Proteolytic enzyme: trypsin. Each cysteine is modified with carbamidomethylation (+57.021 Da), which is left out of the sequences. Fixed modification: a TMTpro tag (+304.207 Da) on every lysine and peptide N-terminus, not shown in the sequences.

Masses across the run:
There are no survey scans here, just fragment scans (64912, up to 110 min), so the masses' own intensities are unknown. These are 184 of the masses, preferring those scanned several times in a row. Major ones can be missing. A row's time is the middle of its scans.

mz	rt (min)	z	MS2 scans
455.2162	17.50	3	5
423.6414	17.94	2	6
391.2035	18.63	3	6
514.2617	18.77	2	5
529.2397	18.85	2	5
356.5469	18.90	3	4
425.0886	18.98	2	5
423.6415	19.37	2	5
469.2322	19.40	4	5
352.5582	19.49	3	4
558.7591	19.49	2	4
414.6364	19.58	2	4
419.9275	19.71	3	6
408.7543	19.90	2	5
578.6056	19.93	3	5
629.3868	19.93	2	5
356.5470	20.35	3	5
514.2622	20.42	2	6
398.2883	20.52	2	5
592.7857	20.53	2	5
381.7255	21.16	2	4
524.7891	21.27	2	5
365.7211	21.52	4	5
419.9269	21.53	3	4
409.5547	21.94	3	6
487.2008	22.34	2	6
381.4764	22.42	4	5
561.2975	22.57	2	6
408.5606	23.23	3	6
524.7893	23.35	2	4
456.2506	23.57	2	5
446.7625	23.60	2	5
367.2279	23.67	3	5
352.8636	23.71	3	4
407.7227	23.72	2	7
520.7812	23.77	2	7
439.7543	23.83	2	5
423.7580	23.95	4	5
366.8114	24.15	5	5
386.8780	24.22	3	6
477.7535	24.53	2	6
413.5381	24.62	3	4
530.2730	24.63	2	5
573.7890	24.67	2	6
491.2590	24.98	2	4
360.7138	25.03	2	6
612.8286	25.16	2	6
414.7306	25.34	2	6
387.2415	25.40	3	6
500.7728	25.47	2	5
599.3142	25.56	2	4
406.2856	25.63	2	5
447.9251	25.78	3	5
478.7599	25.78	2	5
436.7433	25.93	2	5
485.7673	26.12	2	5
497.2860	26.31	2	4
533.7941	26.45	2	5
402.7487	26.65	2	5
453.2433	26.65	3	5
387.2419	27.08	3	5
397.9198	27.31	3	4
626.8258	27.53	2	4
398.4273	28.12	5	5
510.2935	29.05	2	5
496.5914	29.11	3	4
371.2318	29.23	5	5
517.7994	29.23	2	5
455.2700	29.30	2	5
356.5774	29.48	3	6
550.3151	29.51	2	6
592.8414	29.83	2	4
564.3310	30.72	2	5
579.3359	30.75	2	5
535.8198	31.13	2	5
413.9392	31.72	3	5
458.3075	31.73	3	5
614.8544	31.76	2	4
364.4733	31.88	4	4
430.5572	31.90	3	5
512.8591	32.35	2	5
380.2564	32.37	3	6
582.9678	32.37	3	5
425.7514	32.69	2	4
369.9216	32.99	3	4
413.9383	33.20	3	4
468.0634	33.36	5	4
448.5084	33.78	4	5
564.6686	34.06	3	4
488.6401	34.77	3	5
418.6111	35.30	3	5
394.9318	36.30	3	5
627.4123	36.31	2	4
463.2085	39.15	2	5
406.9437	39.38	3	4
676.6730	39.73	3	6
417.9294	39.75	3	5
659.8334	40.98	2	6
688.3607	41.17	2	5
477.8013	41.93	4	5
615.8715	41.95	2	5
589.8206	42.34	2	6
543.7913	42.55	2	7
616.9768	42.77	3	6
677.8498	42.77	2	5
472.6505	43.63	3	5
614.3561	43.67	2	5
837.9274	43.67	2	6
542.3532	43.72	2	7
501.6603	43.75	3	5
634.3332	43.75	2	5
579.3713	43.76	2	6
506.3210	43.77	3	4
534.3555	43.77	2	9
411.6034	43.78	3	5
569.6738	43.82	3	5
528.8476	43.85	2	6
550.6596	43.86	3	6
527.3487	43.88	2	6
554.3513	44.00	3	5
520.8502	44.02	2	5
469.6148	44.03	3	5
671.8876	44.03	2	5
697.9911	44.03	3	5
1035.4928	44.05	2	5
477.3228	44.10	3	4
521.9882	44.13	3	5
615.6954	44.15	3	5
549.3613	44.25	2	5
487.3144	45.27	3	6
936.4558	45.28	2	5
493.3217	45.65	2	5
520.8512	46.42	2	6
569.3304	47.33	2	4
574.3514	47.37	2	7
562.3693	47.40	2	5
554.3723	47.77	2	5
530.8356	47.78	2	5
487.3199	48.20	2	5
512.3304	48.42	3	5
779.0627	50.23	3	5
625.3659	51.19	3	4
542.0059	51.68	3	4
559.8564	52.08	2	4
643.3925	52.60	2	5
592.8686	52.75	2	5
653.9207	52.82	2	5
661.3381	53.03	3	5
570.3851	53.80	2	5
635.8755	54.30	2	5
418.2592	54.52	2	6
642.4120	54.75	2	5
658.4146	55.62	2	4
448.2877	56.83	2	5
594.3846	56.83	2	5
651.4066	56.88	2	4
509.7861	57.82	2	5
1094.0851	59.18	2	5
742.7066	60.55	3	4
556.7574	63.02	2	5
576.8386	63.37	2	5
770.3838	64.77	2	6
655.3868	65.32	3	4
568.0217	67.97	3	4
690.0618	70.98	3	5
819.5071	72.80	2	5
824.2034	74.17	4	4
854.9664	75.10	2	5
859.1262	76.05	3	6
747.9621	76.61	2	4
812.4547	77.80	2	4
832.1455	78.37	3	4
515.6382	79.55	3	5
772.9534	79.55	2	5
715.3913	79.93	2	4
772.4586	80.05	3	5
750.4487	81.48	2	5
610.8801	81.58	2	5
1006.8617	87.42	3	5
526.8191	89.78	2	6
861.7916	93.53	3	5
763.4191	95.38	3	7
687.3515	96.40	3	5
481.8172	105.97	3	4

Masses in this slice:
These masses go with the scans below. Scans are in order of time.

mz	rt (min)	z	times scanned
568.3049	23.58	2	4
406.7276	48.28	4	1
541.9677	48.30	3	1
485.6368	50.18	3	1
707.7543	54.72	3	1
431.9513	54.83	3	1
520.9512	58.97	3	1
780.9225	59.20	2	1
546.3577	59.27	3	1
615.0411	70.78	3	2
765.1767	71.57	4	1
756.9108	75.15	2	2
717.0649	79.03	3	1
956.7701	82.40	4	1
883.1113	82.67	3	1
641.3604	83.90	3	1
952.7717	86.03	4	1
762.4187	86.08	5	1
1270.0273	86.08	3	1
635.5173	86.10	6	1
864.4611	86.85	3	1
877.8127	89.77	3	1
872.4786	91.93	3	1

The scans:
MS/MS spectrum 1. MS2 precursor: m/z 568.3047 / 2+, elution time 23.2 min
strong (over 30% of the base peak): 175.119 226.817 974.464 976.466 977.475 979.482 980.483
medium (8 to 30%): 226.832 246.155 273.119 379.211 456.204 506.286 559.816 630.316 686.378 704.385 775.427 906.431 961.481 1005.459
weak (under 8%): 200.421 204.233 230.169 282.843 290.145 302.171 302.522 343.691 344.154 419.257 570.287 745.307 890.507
Best match: GGSPTAADR
Assignment confidence: firm, 99%
Interpreted peaks:
175.119	y1
290.145	y2
630.316	y6
419.257	b2
506.286	b3
704.385	b5
775.427	b6
961.481	b8
273.119	y2-NH3
344.154	y3-NH3
686.378	b5-H2O
456.204	int(PTAAD)

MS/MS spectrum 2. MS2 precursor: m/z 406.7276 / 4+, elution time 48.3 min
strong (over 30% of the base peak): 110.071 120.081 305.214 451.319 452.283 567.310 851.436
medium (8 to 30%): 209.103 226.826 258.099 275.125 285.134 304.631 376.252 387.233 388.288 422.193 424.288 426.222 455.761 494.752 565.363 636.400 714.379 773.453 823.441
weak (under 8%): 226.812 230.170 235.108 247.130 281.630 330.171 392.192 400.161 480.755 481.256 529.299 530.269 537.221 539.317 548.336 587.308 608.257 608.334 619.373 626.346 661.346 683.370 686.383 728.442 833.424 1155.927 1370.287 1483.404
Best match: FDFHHANK
Assignment confidence: firm, 99%
Interpreted peaks:
451.319	y1
565.363	y2
636.400	y3
773.453	y4
387.233	y4++
455.761	y5++
529.299	y6++
452.283	b1
567.310	b2
714.379	b3
851.436	b4
426.222	b4++
494.752	b5++
330.171	b5+++
530.269	b6++
548.336	y2-NH3
619.373	y3-NH3
833.424	b4-H2O
424.288	a1
539.317	a2
686.383	a3
823.441	a4
209.103	int(HA)
247.130	int(HH-CO)
275.125	int(HH)
285.134	int(FH)
400.161	int(DFH)
422.193	int(FHH)
537.221	int(DFHH)
110.071	immonium H
120.081	immonium F
305.214	cleaved tag

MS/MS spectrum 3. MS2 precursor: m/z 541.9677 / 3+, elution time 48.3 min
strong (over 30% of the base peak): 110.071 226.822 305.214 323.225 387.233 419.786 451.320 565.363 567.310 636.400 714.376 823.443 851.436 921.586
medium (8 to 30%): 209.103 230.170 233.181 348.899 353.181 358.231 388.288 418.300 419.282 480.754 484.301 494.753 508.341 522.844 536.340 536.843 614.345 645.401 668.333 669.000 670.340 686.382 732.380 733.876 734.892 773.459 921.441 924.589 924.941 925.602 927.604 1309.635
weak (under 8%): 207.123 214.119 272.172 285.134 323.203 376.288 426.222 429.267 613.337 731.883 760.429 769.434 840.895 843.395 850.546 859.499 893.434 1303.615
Same neutral mass as scan 2, at another charge and at about the same time. The peaks in common include that scan's b4, b4++, b5++, y1, y2, y3, y4 and y4++.
Best match: FDFHHANK
Assignment confidence: firm, 99%
Interpreted peaks:
451.320	y1
565.363	y2
636.400	y3
773.459	y4
387.233	y4++
567.310	b2
714.376	b3
851.436	b4
426.222	b4++
494.753	b5++
686.382	a3
823.443	a4
209.103	int(HA)
285.134	int(FH)
110.071	immonium H
305.214	cleaved tag

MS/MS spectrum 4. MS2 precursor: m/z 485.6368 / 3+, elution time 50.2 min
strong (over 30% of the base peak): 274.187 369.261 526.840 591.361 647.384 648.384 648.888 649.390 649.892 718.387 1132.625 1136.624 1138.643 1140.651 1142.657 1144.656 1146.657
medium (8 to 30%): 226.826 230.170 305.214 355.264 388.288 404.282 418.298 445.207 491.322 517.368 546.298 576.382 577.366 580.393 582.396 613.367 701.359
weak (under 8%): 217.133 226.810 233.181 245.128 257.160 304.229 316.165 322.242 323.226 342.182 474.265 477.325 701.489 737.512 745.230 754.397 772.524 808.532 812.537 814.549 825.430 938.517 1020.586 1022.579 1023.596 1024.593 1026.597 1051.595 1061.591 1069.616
Best match: no reliable match
Several fragments fit a peptide of similar m/z: VIIAAHGNSLR [z=3] - b2 517.368, y5 546.298, b4 701.489, y7 754.397, b5 772.524, y8 825.430, y9 938.517, y10 1051.595

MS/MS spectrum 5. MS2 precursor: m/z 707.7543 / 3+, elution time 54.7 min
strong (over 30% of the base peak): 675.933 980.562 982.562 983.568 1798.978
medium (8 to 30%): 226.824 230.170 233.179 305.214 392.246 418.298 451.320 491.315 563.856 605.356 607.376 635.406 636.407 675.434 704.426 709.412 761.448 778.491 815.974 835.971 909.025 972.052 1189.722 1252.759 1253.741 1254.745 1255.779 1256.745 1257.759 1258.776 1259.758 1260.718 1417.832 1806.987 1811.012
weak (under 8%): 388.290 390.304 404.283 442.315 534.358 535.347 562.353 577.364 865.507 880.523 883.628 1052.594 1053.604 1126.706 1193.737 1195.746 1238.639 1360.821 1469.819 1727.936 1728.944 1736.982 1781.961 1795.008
Best match: SVNVGFSGGEKK
Assignment confidence: firm, 99%
Interpreted peaks:
451.320	y1
883.628	y2
442.315	y2++
535.347	y4++
1126.706	y5
563.856	y5++
607.376	y6++
1417.832	y8
709.412	y8++
815.974	y10++
865.507	y11++
392.246	b1
491.315	b2
605.356	b3
704.426	b4
761.448	b5
1238.639	b10
835.971	b11++
577.364	a3
305.214	cleaved tag

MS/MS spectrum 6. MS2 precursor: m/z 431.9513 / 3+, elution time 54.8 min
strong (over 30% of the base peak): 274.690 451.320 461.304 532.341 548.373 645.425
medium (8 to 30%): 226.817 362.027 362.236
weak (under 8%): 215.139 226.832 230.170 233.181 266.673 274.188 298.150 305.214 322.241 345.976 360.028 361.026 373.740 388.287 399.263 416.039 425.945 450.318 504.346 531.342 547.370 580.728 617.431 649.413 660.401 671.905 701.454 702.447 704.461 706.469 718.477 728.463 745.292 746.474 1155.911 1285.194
Best match: GVALTPK
Assignment confidence: firm, 99%
Interpreted peaks:
451.320	y1
548.373	y2
274.690	y2++
362.236	b1
461.304	b2
532.341	b3
645.425	b4
746.474	b5
531.342	y2-NH3
728.463	b5-H2O
504.346	a3
617.431	a4
718.477	a5
425.945	p-H2O+++
215.139	int(LT)
305.214	cleaved tag

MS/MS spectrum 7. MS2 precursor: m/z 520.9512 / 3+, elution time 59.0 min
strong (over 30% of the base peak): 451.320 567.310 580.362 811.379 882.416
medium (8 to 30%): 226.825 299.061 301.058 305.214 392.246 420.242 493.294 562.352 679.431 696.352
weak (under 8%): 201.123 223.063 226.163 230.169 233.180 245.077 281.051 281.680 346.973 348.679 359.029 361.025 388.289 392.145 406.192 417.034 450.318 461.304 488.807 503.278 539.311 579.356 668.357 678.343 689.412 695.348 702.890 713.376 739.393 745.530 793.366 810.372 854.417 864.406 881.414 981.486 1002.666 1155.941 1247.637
Best match: DFEDAVEK
Assignment confidence: firm, 99%
Interpreted peaks:
451.320	y1
226.163	y1++
580.362	y2
679.431	y3
420.242	b1
567.310	b2
696.352	b3
811.379	b4
882.416	b5
981.486	b6
562.352	y2-H2O
281.680	y2-H2O++
678.343	b3-H2O
793.366	b4-H2O
864.406	b5-H2O
392.246	a1
539.311	a2
668.357	a3
854.417	a5
245.077	int(ED)
392.145	int(FED)
305.214	cleaved tag

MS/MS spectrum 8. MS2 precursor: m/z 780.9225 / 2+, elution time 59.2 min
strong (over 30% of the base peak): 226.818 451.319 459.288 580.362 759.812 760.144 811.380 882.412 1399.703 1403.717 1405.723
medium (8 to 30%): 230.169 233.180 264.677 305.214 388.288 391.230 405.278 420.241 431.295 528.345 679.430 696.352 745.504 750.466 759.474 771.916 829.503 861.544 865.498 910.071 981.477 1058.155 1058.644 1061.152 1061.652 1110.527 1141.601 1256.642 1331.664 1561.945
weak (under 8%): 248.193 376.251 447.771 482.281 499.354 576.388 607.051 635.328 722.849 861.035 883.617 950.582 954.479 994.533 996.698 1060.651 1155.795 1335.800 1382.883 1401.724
Same neutral mass as scan 7, at another charge and at about the same time. The peaks in common include that scan's b1, b3, b4, b5, b6, y1, y2 and y3.
Best match: DFEDAVEK
Assignment confidence: firm, 99%
Interpreted peaks:
451.319	y1
580.362	y2
679.430	y3
750.466	y4
865.498	y5
994.533	y6
1141.601	y7
420.241	b1
696.352	b3
811.380	b4
882.412	b5
981.477	b6
1110.527	b7
771.916	p-H2O++
305.214	cleaved tag

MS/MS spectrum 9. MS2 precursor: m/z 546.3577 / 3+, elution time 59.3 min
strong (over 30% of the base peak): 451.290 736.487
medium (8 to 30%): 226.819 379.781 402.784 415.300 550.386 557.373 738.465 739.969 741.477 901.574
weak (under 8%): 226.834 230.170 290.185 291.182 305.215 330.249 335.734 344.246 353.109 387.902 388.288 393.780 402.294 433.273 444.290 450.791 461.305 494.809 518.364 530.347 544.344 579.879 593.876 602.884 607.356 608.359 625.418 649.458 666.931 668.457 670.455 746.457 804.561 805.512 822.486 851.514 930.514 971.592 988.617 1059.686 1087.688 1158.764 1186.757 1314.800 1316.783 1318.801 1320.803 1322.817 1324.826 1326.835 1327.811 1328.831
Best match: RILVN[Deamidated]SVVK
Assignment confidence: firm, 99%
Interpreted peaks:
550.386	y2
649.458	y3
736.487	y4
851.514	y5
344.246	b3++
393.780	b4++
901.574	b5
451.290	b5++
988.617	b6
494.809	b6++
1087.688	b7
544.344	b7++
1186.757	b8
593.876	b8++
1158.764	y8-H2O
579.879	y8-H2O++
557.373	b2-NH3
670.455	b3-NH3
335.734	b3-NH3++
971.592	b6-NH3
1059.686	a7
305.215	cleaved tag

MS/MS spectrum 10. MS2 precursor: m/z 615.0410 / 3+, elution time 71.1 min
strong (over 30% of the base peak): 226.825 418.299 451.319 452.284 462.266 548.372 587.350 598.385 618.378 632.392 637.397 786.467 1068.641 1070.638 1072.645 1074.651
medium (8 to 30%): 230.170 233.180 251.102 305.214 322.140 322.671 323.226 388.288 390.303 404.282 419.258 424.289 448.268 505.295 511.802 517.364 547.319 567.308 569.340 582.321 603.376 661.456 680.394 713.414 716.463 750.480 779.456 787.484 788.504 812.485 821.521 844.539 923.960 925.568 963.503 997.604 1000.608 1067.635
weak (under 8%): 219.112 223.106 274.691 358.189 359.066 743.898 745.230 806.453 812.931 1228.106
Best match: EALPAHVAIWK
Assignment confidence: firm, 99%
Interpreted peaks:
451.319	y1
637.397	y2
750.480	y3
821.521	y4
505.295	b2
618.378	b3
786.467	b5
462.266	b6++
511.802	b7++
547.319	b8++
452.284	y5-NH3++
305.214	cleaved tag

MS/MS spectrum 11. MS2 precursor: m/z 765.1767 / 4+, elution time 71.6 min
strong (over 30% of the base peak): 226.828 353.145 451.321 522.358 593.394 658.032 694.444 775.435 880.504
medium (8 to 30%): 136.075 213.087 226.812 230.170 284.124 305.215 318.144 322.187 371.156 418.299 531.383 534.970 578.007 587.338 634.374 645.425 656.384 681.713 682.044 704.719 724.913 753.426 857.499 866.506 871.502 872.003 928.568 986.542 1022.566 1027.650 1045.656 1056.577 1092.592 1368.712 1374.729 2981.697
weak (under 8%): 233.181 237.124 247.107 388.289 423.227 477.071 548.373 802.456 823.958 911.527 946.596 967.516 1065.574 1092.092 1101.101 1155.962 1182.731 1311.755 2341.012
Best match: IINITSVHEHTPLPDASAYTAAK
Assignment confidence: firm, 99%
Interpreted peaks:
451.321	y1
522.358	y2
593.394	y3
694.444	y4
857.499	y5
418.299	b1
531.383	b2
645.425	b3
946.596	b6
1045.656	b7
1182.731	b8
1311.755	b9
656.384	b9++
724.913	b10++
775.435	b11++
823.958	b12++
880.504	b13++
587.338	b13+++
986.542	b15++
658.032	b15+++
681.713	b16+++
1065.574	b17++
1101.101	b18++
911.527	y6-NH3
928.568	b6-H2O
1027.650	b7-H2O
871.502	b13-H2O++
872.003	b13-NH3++
1092.092	b18-H2O++
1092.592	b18-NH3++
213.087	int(PD)
284.124	int(PDA)
371.156	int(PDAS)
423.227	int(PLPD)
136.075	immonium Y
305.215	cleaved tag
682.044	b16+++ M+1

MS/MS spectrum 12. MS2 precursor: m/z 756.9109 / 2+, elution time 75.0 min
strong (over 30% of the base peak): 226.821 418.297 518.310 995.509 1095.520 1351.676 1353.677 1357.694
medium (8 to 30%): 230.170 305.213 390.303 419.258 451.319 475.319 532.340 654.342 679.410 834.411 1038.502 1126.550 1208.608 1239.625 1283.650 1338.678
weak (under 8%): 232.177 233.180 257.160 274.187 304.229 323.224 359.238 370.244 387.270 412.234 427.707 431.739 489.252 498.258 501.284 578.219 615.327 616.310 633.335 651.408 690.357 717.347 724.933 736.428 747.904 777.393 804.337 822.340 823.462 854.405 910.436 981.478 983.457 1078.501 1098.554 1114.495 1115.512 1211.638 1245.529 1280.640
Best match: LGGFGSGDMLVR
Assignment confidence: firm, 99%
Interpreted peaks:
274.187	y2
387.270	y3
518.310	y4
633.335	y5
690.357	y6
777.393	y7
834.411	y8
981.478	y9
1038.502	y10
1095.520	y11
418.297	b1
475.319	b2
532.340	b3
679.410	b4
736.428	b5
823.462	b6
995.509	b8
1126.550	b9
1239.625	b10
257.160	y2-NH3
370.244	y3-NH3
501.284	y4-NH3
615.327	y5-H2O
616.310	y5-NH3
1078.501	y11-NH3
390.303	a1
1098.554	a9
1211.638	a10
747.904	p-H2O++
305.213	cleaved tag

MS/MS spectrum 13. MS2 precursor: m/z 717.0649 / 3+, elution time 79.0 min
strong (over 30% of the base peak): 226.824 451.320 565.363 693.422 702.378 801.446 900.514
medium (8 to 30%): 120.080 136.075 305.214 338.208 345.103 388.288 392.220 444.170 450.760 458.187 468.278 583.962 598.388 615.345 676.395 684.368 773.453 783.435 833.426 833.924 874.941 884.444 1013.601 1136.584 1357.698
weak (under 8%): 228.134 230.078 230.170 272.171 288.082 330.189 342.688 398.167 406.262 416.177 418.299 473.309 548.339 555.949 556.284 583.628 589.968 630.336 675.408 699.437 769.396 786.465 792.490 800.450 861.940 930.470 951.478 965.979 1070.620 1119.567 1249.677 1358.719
Best match: YFSVVIGGDDVQNK
Assignment confidence: firm, 99%
Interpreted peaks:
451.320	y1
565.363	y2
693.422	y3
792.490	y4
1136.584	y8
1249.677	y9
468.278	b1
615.345	b2
702.378	b3
801.446	b4
900.514	b5
1013.601	b6
1070.620	b7
1357.698	b10
548.339	y2-NH3
675.408	y3-H2O
676.395	y3-NH3
1119.567	y8-NH3
684.368	b3-H2O
783.435	b4-H2O
773.453	a4
228.134	int(VQ)
230.078	int(GGD)
288.082	int(GDD)
345.103	int(GGDD)
458.187	int(DDVQ)
120.080	immonium F
136.075	immonium Y
305.214	cleaved tag

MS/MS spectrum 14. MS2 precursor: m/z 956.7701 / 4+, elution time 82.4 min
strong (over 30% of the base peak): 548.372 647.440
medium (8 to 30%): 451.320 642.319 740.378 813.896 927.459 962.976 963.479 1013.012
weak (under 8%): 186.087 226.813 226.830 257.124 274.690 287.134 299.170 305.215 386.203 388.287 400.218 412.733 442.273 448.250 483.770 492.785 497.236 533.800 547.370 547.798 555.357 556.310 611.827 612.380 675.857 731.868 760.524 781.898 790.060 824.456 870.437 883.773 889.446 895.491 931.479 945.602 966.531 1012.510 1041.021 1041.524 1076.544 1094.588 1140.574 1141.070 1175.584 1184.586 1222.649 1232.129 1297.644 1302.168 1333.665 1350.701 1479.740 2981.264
Best match: HIGPDAAQQQEM[Oxidation]LNAVGAQSLNALTGQIVPK
Assignment confidence: firm, 99%
Interpreted peaks:
451.320	y1
548.372	y2
274.690	y2++
647.440	y3
760.524	y4
945.602	y6
442.273	b1
555.357	b2
612.380	b3
824.456	b5
412.733	b5++
895.491	b6
448.250	b6++
966.531	b7
483.770	b7++
1094.588	b8
547.798	b8++
1222.649	b9
611.827	b9++
1350.701	b10
675.857	b10++
1479.740	b11
740.378	b11++
813.896	b12++
870.437	b13++
927.459	b14++
962.976	b15++
1012.510	b16++
1041.021	b17++
1076.544	b18++
1140.574	b19++
1297.644	b22++
731.868	b11-NH3++
186.087	int(NA)
257.124	int(QQ)
287.134	int(AQS)
299.170	int(LNA)
386.203	int(SLNA)
400.218	int(AQSL)
305.215	cleaved tag
963.479	b15++ M+1
1013.012	b16++ M+1
1041.524	b17++ M+1
1141.070	b19++ M+1

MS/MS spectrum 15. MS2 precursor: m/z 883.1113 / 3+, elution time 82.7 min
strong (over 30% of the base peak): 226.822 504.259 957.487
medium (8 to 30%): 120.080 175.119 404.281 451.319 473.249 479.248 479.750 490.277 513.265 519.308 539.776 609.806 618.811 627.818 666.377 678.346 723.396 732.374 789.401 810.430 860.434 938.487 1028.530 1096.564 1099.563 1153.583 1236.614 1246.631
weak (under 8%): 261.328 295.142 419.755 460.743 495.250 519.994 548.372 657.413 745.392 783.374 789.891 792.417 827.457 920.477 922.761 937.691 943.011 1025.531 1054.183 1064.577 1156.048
Best match: VDFGSQSAGTFFAAPAGGGGAPAFR
Assignment confidence: firm, 99%
Interpreted peaks:
175.119	y1
490.277	y4
732.374	y8
789.401	y9
860.434	y10
957.487	y11
479.248	y11++
1028.530	y12
1099.563	y13
1246.631	y14
404.281	b1
519.308	b2
666.377	b3
723.396	b4
810.430	b5
938.487	b6
1025.531	b7
1096.564	b8
1153.583	b9
473.249	y4-NH3
792.417	b5-H2O
920.477	b6-H2O
1236.614	b10-H2O
295.142	int(FF)
120.080	immonium F
479.750	y11++ M+1

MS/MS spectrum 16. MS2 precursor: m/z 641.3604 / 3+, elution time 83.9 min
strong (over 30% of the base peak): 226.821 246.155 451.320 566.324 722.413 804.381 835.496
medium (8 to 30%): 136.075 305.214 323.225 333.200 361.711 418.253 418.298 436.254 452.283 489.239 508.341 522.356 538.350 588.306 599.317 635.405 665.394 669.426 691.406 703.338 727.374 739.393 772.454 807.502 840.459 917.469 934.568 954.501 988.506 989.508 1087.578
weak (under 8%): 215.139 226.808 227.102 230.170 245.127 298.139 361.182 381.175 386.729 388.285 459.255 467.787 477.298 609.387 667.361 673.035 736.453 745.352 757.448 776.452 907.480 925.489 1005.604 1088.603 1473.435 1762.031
Best match: FNVGLVAITDVQN[Deamidated]AR
Assignment confidence: firm, 99%
Interpreted peaks:
246.155	y2
361.182	y3
489.239	y4
245.127	y4++
588.306	y5
703.338	y6
804.381	y7
917.469	y8
988.506	y9
1087.578	y10
452.283	b1
566.324	b2
665.394	b3
722.413	b4
835.496	b5
934.568	b6
1005.604	b7
727.374	y14-NH3++
807.502	a5
215.139	int(IT)
305.214	cleaved tag
989.508	y9 M+1

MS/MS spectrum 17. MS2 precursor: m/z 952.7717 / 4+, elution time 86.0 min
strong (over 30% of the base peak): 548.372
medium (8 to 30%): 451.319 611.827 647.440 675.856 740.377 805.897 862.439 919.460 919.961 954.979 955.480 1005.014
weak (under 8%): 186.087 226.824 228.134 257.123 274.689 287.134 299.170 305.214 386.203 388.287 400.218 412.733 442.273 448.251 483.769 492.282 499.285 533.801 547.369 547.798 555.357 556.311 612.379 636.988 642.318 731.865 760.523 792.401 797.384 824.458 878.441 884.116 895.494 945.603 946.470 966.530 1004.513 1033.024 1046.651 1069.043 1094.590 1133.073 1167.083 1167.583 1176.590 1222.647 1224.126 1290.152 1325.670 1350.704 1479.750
Compared with scan 14, this peptide measures about 15.99 Da lighter. Recurring here: scan 14's b11, b11++, y1, y2, y2++, y3, y4 and y6. Moved by the same mass, divided by the ion's charge: that scan's b12++ to 805.897, b13++ to 862.439, b14++ to 919.460, b15++ to 954.979, b16++ to 1004.513.
Best match: HIGPDAAQQQEMLNAVGAQSLNALTGQIVPK
Assignment confidence: firm, 99%
Interpreted peaks:
451.319	y1
548.372	y2
274.689	y2++
647.440	y3
760.523	y4
945.603	y6
1046.651	y7
442.273	b1
555.357	b2
612.379	b3
824.458	b5
412.733	b5++
895.494	b6
448.251	b6++
966.530	b7
483.769	b7++
1094.590	b8
547.798	b8++
1222.647	b9
611.827	b9++
1350.704	b10
675.856	b10++
1479.750	b11
740.377	b11++
805.897	b12++
862.439	b13++
919.460	b14++
954.979	b15++
1004.513	b16++
1033.024	b17++
731.865	b11-NH3++
797.384	b12-NH3++
946.470	b15-NH3++
1167.083	b20-H2O++
1167.583	b20-NH3++
1224.126	b21-NH3++
186.087	int(NA)
228.134	int(LN)
257.123	int(QQ)
287.134	int(AQS)
299.170	int(LNA)
386.203	int(SLNA)
400.218	int(AQSL)
305.214	cleaved tag
919.961	b14++ M+1
955.480	b15++ M+1
1005.014	b16++ M+1

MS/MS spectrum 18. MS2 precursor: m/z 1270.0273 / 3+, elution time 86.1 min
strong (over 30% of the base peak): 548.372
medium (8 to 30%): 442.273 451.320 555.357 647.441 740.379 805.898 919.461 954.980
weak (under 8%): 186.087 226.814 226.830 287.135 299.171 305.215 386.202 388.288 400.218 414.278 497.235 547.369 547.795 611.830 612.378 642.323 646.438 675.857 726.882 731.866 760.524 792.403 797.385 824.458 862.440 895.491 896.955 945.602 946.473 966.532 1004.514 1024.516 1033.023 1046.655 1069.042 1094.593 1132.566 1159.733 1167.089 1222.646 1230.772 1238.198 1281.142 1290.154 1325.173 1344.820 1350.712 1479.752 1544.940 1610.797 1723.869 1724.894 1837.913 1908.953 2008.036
Same neutral mass as scan 17, at another charge and at about the same time. The peaks in common include scan 17's b16++, b17++, y1, y2, y3, y4, y6 and y7.
Best match: HIGPDAAQQQEMLNAVGAQSLNALTGQIVPK
Assignment confidence: firm, 99%
Interpreted peaks:
451.320	y1
548.372	y2
647.441	y3
760.524	y4
945.602	y6
1046.655	y7
1159.733	y8
1230.772	y9
1344.820	y10
1544.940	y12
442.273	b1
555.357	b2
612.378	b3
824.458	b5
895.491	b6
966.532	b7
1094.593	b8
547.795	b8++
1222.646	b9
611.830	b9++
1350.712	b10
675.857	b10++
1479.752	b11
740.379	b11++
1610.797	b12
805.898	b12++
1723.869	b13
862.440	b13++
1837.913	b14
919.461	b14++
1908.953	b15
954.980	b15++
2008.036	b16
1004.514	b16++
1033.023	b17++
1132.566	b19++
1325.173	b23++
731.866	b11-NH3++
797.385	b12-NH3++
946.473	b15-NH3++
1024.516	b17-NH3++
1167.089	b20-H2O++
1281.142	b22-NH3++
414.278	a1
186.087	int(NA)
287.135	int(AQS)
299.171	int(LNA)
386.202	int(SLNA)
400.218	int(AQSL)
305.215	cleaved tag

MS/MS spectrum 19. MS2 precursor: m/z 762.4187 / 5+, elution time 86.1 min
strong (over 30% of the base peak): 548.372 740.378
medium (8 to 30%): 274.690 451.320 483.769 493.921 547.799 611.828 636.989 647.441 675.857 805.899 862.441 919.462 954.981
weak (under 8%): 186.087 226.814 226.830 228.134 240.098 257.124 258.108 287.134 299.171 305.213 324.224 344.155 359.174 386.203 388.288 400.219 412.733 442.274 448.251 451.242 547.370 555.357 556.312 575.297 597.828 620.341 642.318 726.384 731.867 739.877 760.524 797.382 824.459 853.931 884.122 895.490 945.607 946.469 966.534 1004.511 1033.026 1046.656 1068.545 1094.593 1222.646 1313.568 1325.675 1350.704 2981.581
Same neutral mass as scan 17, at another charge and at about the same time. Shared peaks include scan 17's b17++, y1, y2, y2++, y3, y4, y6 and y7.
Best match: HIGPDAAQQQEMLNAVGAQSLNALTGQIVPK
Assignment confidence: firm, 99%
Interpreted peaks:
451.320	y1
548.372	y2
274.690	y2++
647.441	y3
324.224	y3++
760.524	y4
945.607	y6
1046.656	y7
442.274	b1
555.357	b2
824.459	b5
412.733	b5++
895.490	b6
448.251	b6++
966.534	b7
483.769	b7++
1094.593	b8
547.799	b8++
1222.646	b9
611.828	b9++
1350.704	b10
675.857	b10++
740.378	b11++
805.899	b12++
862.441	b13++
919.462	b14++
954.981	b15++
1004.511	b16++
1033.026	b17++
1068.545	b18++
731.867	b11-NH3++
797.382	b12-NH3++
853.931	b13-NH3++
946.469	b15-NH3++
186.087	int(NA)
228.134	int(LN)
240.098	int(QE-H2O)
257.124	int(QQ)
258.108	int(QE)
287.134	int(AQS)
299.171	int(LNA)
344.155	int(GAQS)
359.174	int(MLN)
386.203	int(SLNA)
400.219	int(AQSL)
305.213	cleaved tag

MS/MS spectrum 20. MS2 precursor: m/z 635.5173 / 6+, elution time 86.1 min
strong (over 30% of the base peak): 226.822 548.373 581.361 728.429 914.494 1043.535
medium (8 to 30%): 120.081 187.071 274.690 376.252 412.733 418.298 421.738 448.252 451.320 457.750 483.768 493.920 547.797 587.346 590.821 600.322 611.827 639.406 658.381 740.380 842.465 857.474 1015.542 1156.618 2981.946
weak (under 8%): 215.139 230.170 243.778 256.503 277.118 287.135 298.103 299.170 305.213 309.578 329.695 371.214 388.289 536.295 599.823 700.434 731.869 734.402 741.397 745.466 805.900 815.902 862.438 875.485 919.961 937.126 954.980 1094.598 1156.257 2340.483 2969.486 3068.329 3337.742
Same neutral mass as scan 18, at another charge and at about the same time. Recurring here: that scan's b8++, b9++, b11++, b12++, b13++, b15++, y1 and y2.
Best match: HIGPDAAQQQEMLNAVGAQSLNALTGQIVPK
Assignment confidence: good, 90%
Interpreted peaks:
451.320	y1
548.373	y2
274.690	y2++
412.733	b5++
448.252	b6++
483.768	b7++
1094.598	b8
547.797	b8++
611.827	b9++
740.380	b11++
805.900	b12++
862.438	b13++
954.980	b15++
731.869	b11-NH3++
287.135	int(AQS)
299.170	int(LNA)
305.213	cleaved tag

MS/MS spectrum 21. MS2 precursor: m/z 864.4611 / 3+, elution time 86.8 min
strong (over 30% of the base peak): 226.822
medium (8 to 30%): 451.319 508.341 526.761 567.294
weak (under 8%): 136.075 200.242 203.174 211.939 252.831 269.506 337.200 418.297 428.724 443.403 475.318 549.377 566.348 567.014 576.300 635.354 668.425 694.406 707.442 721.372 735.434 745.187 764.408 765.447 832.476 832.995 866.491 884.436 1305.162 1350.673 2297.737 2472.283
Best match: MMPGYVSVLESNLTAQDK
Assignment confidence: good, 90%
Interpreted peaks:
451.319	y1
566.348	y2
694.406	y3
765.447	y4
866.491	y5
567.294	b2
721.372	b4
884.436	b5
136.075	immonium Y

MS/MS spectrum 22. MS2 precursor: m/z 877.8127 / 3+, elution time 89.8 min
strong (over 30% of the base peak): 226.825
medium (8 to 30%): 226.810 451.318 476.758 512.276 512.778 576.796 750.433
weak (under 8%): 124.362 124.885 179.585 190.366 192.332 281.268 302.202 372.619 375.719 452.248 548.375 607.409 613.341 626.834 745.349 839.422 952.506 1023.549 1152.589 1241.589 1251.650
Best match: M[Oxidation]TQGTLAEVFGELALPSDK
Assignment confidence: good, 90%
Interpreted peaks:
451.318	y1
750.433	y4
375.719	y4++
452.248	b1
839.422	b5
952.506	b6
1023.549	b7
1152.589	b8
1251.650	b9

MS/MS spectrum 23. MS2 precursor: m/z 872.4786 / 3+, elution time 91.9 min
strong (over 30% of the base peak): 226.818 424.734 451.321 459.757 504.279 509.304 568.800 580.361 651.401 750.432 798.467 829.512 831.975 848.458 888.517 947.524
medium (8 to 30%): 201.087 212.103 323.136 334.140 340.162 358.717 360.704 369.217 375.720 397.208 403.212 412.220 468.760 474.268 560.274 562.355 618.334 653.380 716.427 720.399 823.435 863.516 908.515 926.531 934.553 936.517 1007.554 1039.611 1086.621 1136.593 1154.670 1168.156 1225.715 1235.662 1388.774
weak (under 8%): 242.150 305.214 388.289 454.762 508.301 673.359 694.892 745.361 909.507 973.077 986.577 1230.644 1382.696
Against scan 22, the neutral mass is about 16.00 Da lighter. The peaks in common include that scan's y1, y4 and y4++. Moved by the same mass: scan 22's b5 to 823.435, b6 to 936.517, b7 to 1007.554, b8 to 1136.593, b9 to 1235.662.
Best match: MTQGTLAEVFGELALPSDK
Assignment confidence: firm, 99%
Interpreted peaks:
451.321	y1
653.380	y3
750.432	y4
375.720	y4++
863.516	y5
934.553	y6
947.524	y15++
823.435	b5
936.517	b6
1007.554	b7
1136.593	b8
1235.662	b9
509.304	a2
908.515	a6
334.140	int(FGE)
305.214	cleaved tag
Looks chimeric with: GFPNQVPADKIPVEAYILQFAEK [z=4] - y2 580.361, y3 651.401, b4 720.399, y4 798.467, b5 848.458, y5 926.531, y6 1039.611, b9 1230.644

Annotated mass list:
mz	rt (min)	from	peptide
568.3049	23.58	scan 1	GGSPTAADR
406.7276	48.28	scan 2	FDFHHANK
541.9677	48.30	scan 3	FDFHHANK
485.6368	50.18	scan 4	unlabelled
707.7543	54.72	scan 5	SVNVGFSGGEKK
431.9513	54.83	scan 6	GVALTPK
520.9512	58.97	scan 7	DFEDAVEK
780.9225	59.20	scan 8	DFEDAVEK
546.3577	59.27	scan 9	RILVN[Deamidated]SVVK
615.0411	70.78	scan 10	EALPAHVAIWK
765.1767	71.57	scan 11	IINITSVHEHTPLPDASAYTAAK
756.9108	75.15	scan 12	LGGFGSGDMLVR
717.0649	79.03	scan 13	YFSVVIGGDDVQNK
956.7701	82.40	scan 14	HIGPDAAQQQEM[Oxidation]LNAVGAQSLNALTGQIVPK
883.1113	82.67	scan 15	VDFGSQSAGTFFAAPAGGGGAPAFR
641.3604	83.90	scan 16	FNVGLVAITDVQN[Deamidated]AR
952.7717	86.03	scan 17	HIGPDAAQQQEMLNAVGAQSLNALTGQIVPK
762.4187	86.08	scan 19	HIGPDAAQQQEMLNAVGAQSLNALTGQIVPK
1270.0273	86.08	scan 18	HIGPDAAQQQEMLNAVGAQSLNALTGQIVPK
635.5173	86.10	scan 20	HIGPDAAQQQEMLNAVGAQSLNALTGQIVPK
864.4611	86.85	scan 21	MMPGYVSVLESNLTAQDK
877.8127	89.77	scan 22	M[Oxidation]TQGTLAEVFGELALPSDK
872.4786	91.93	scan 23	MTQGTLAEVFGELALPSDK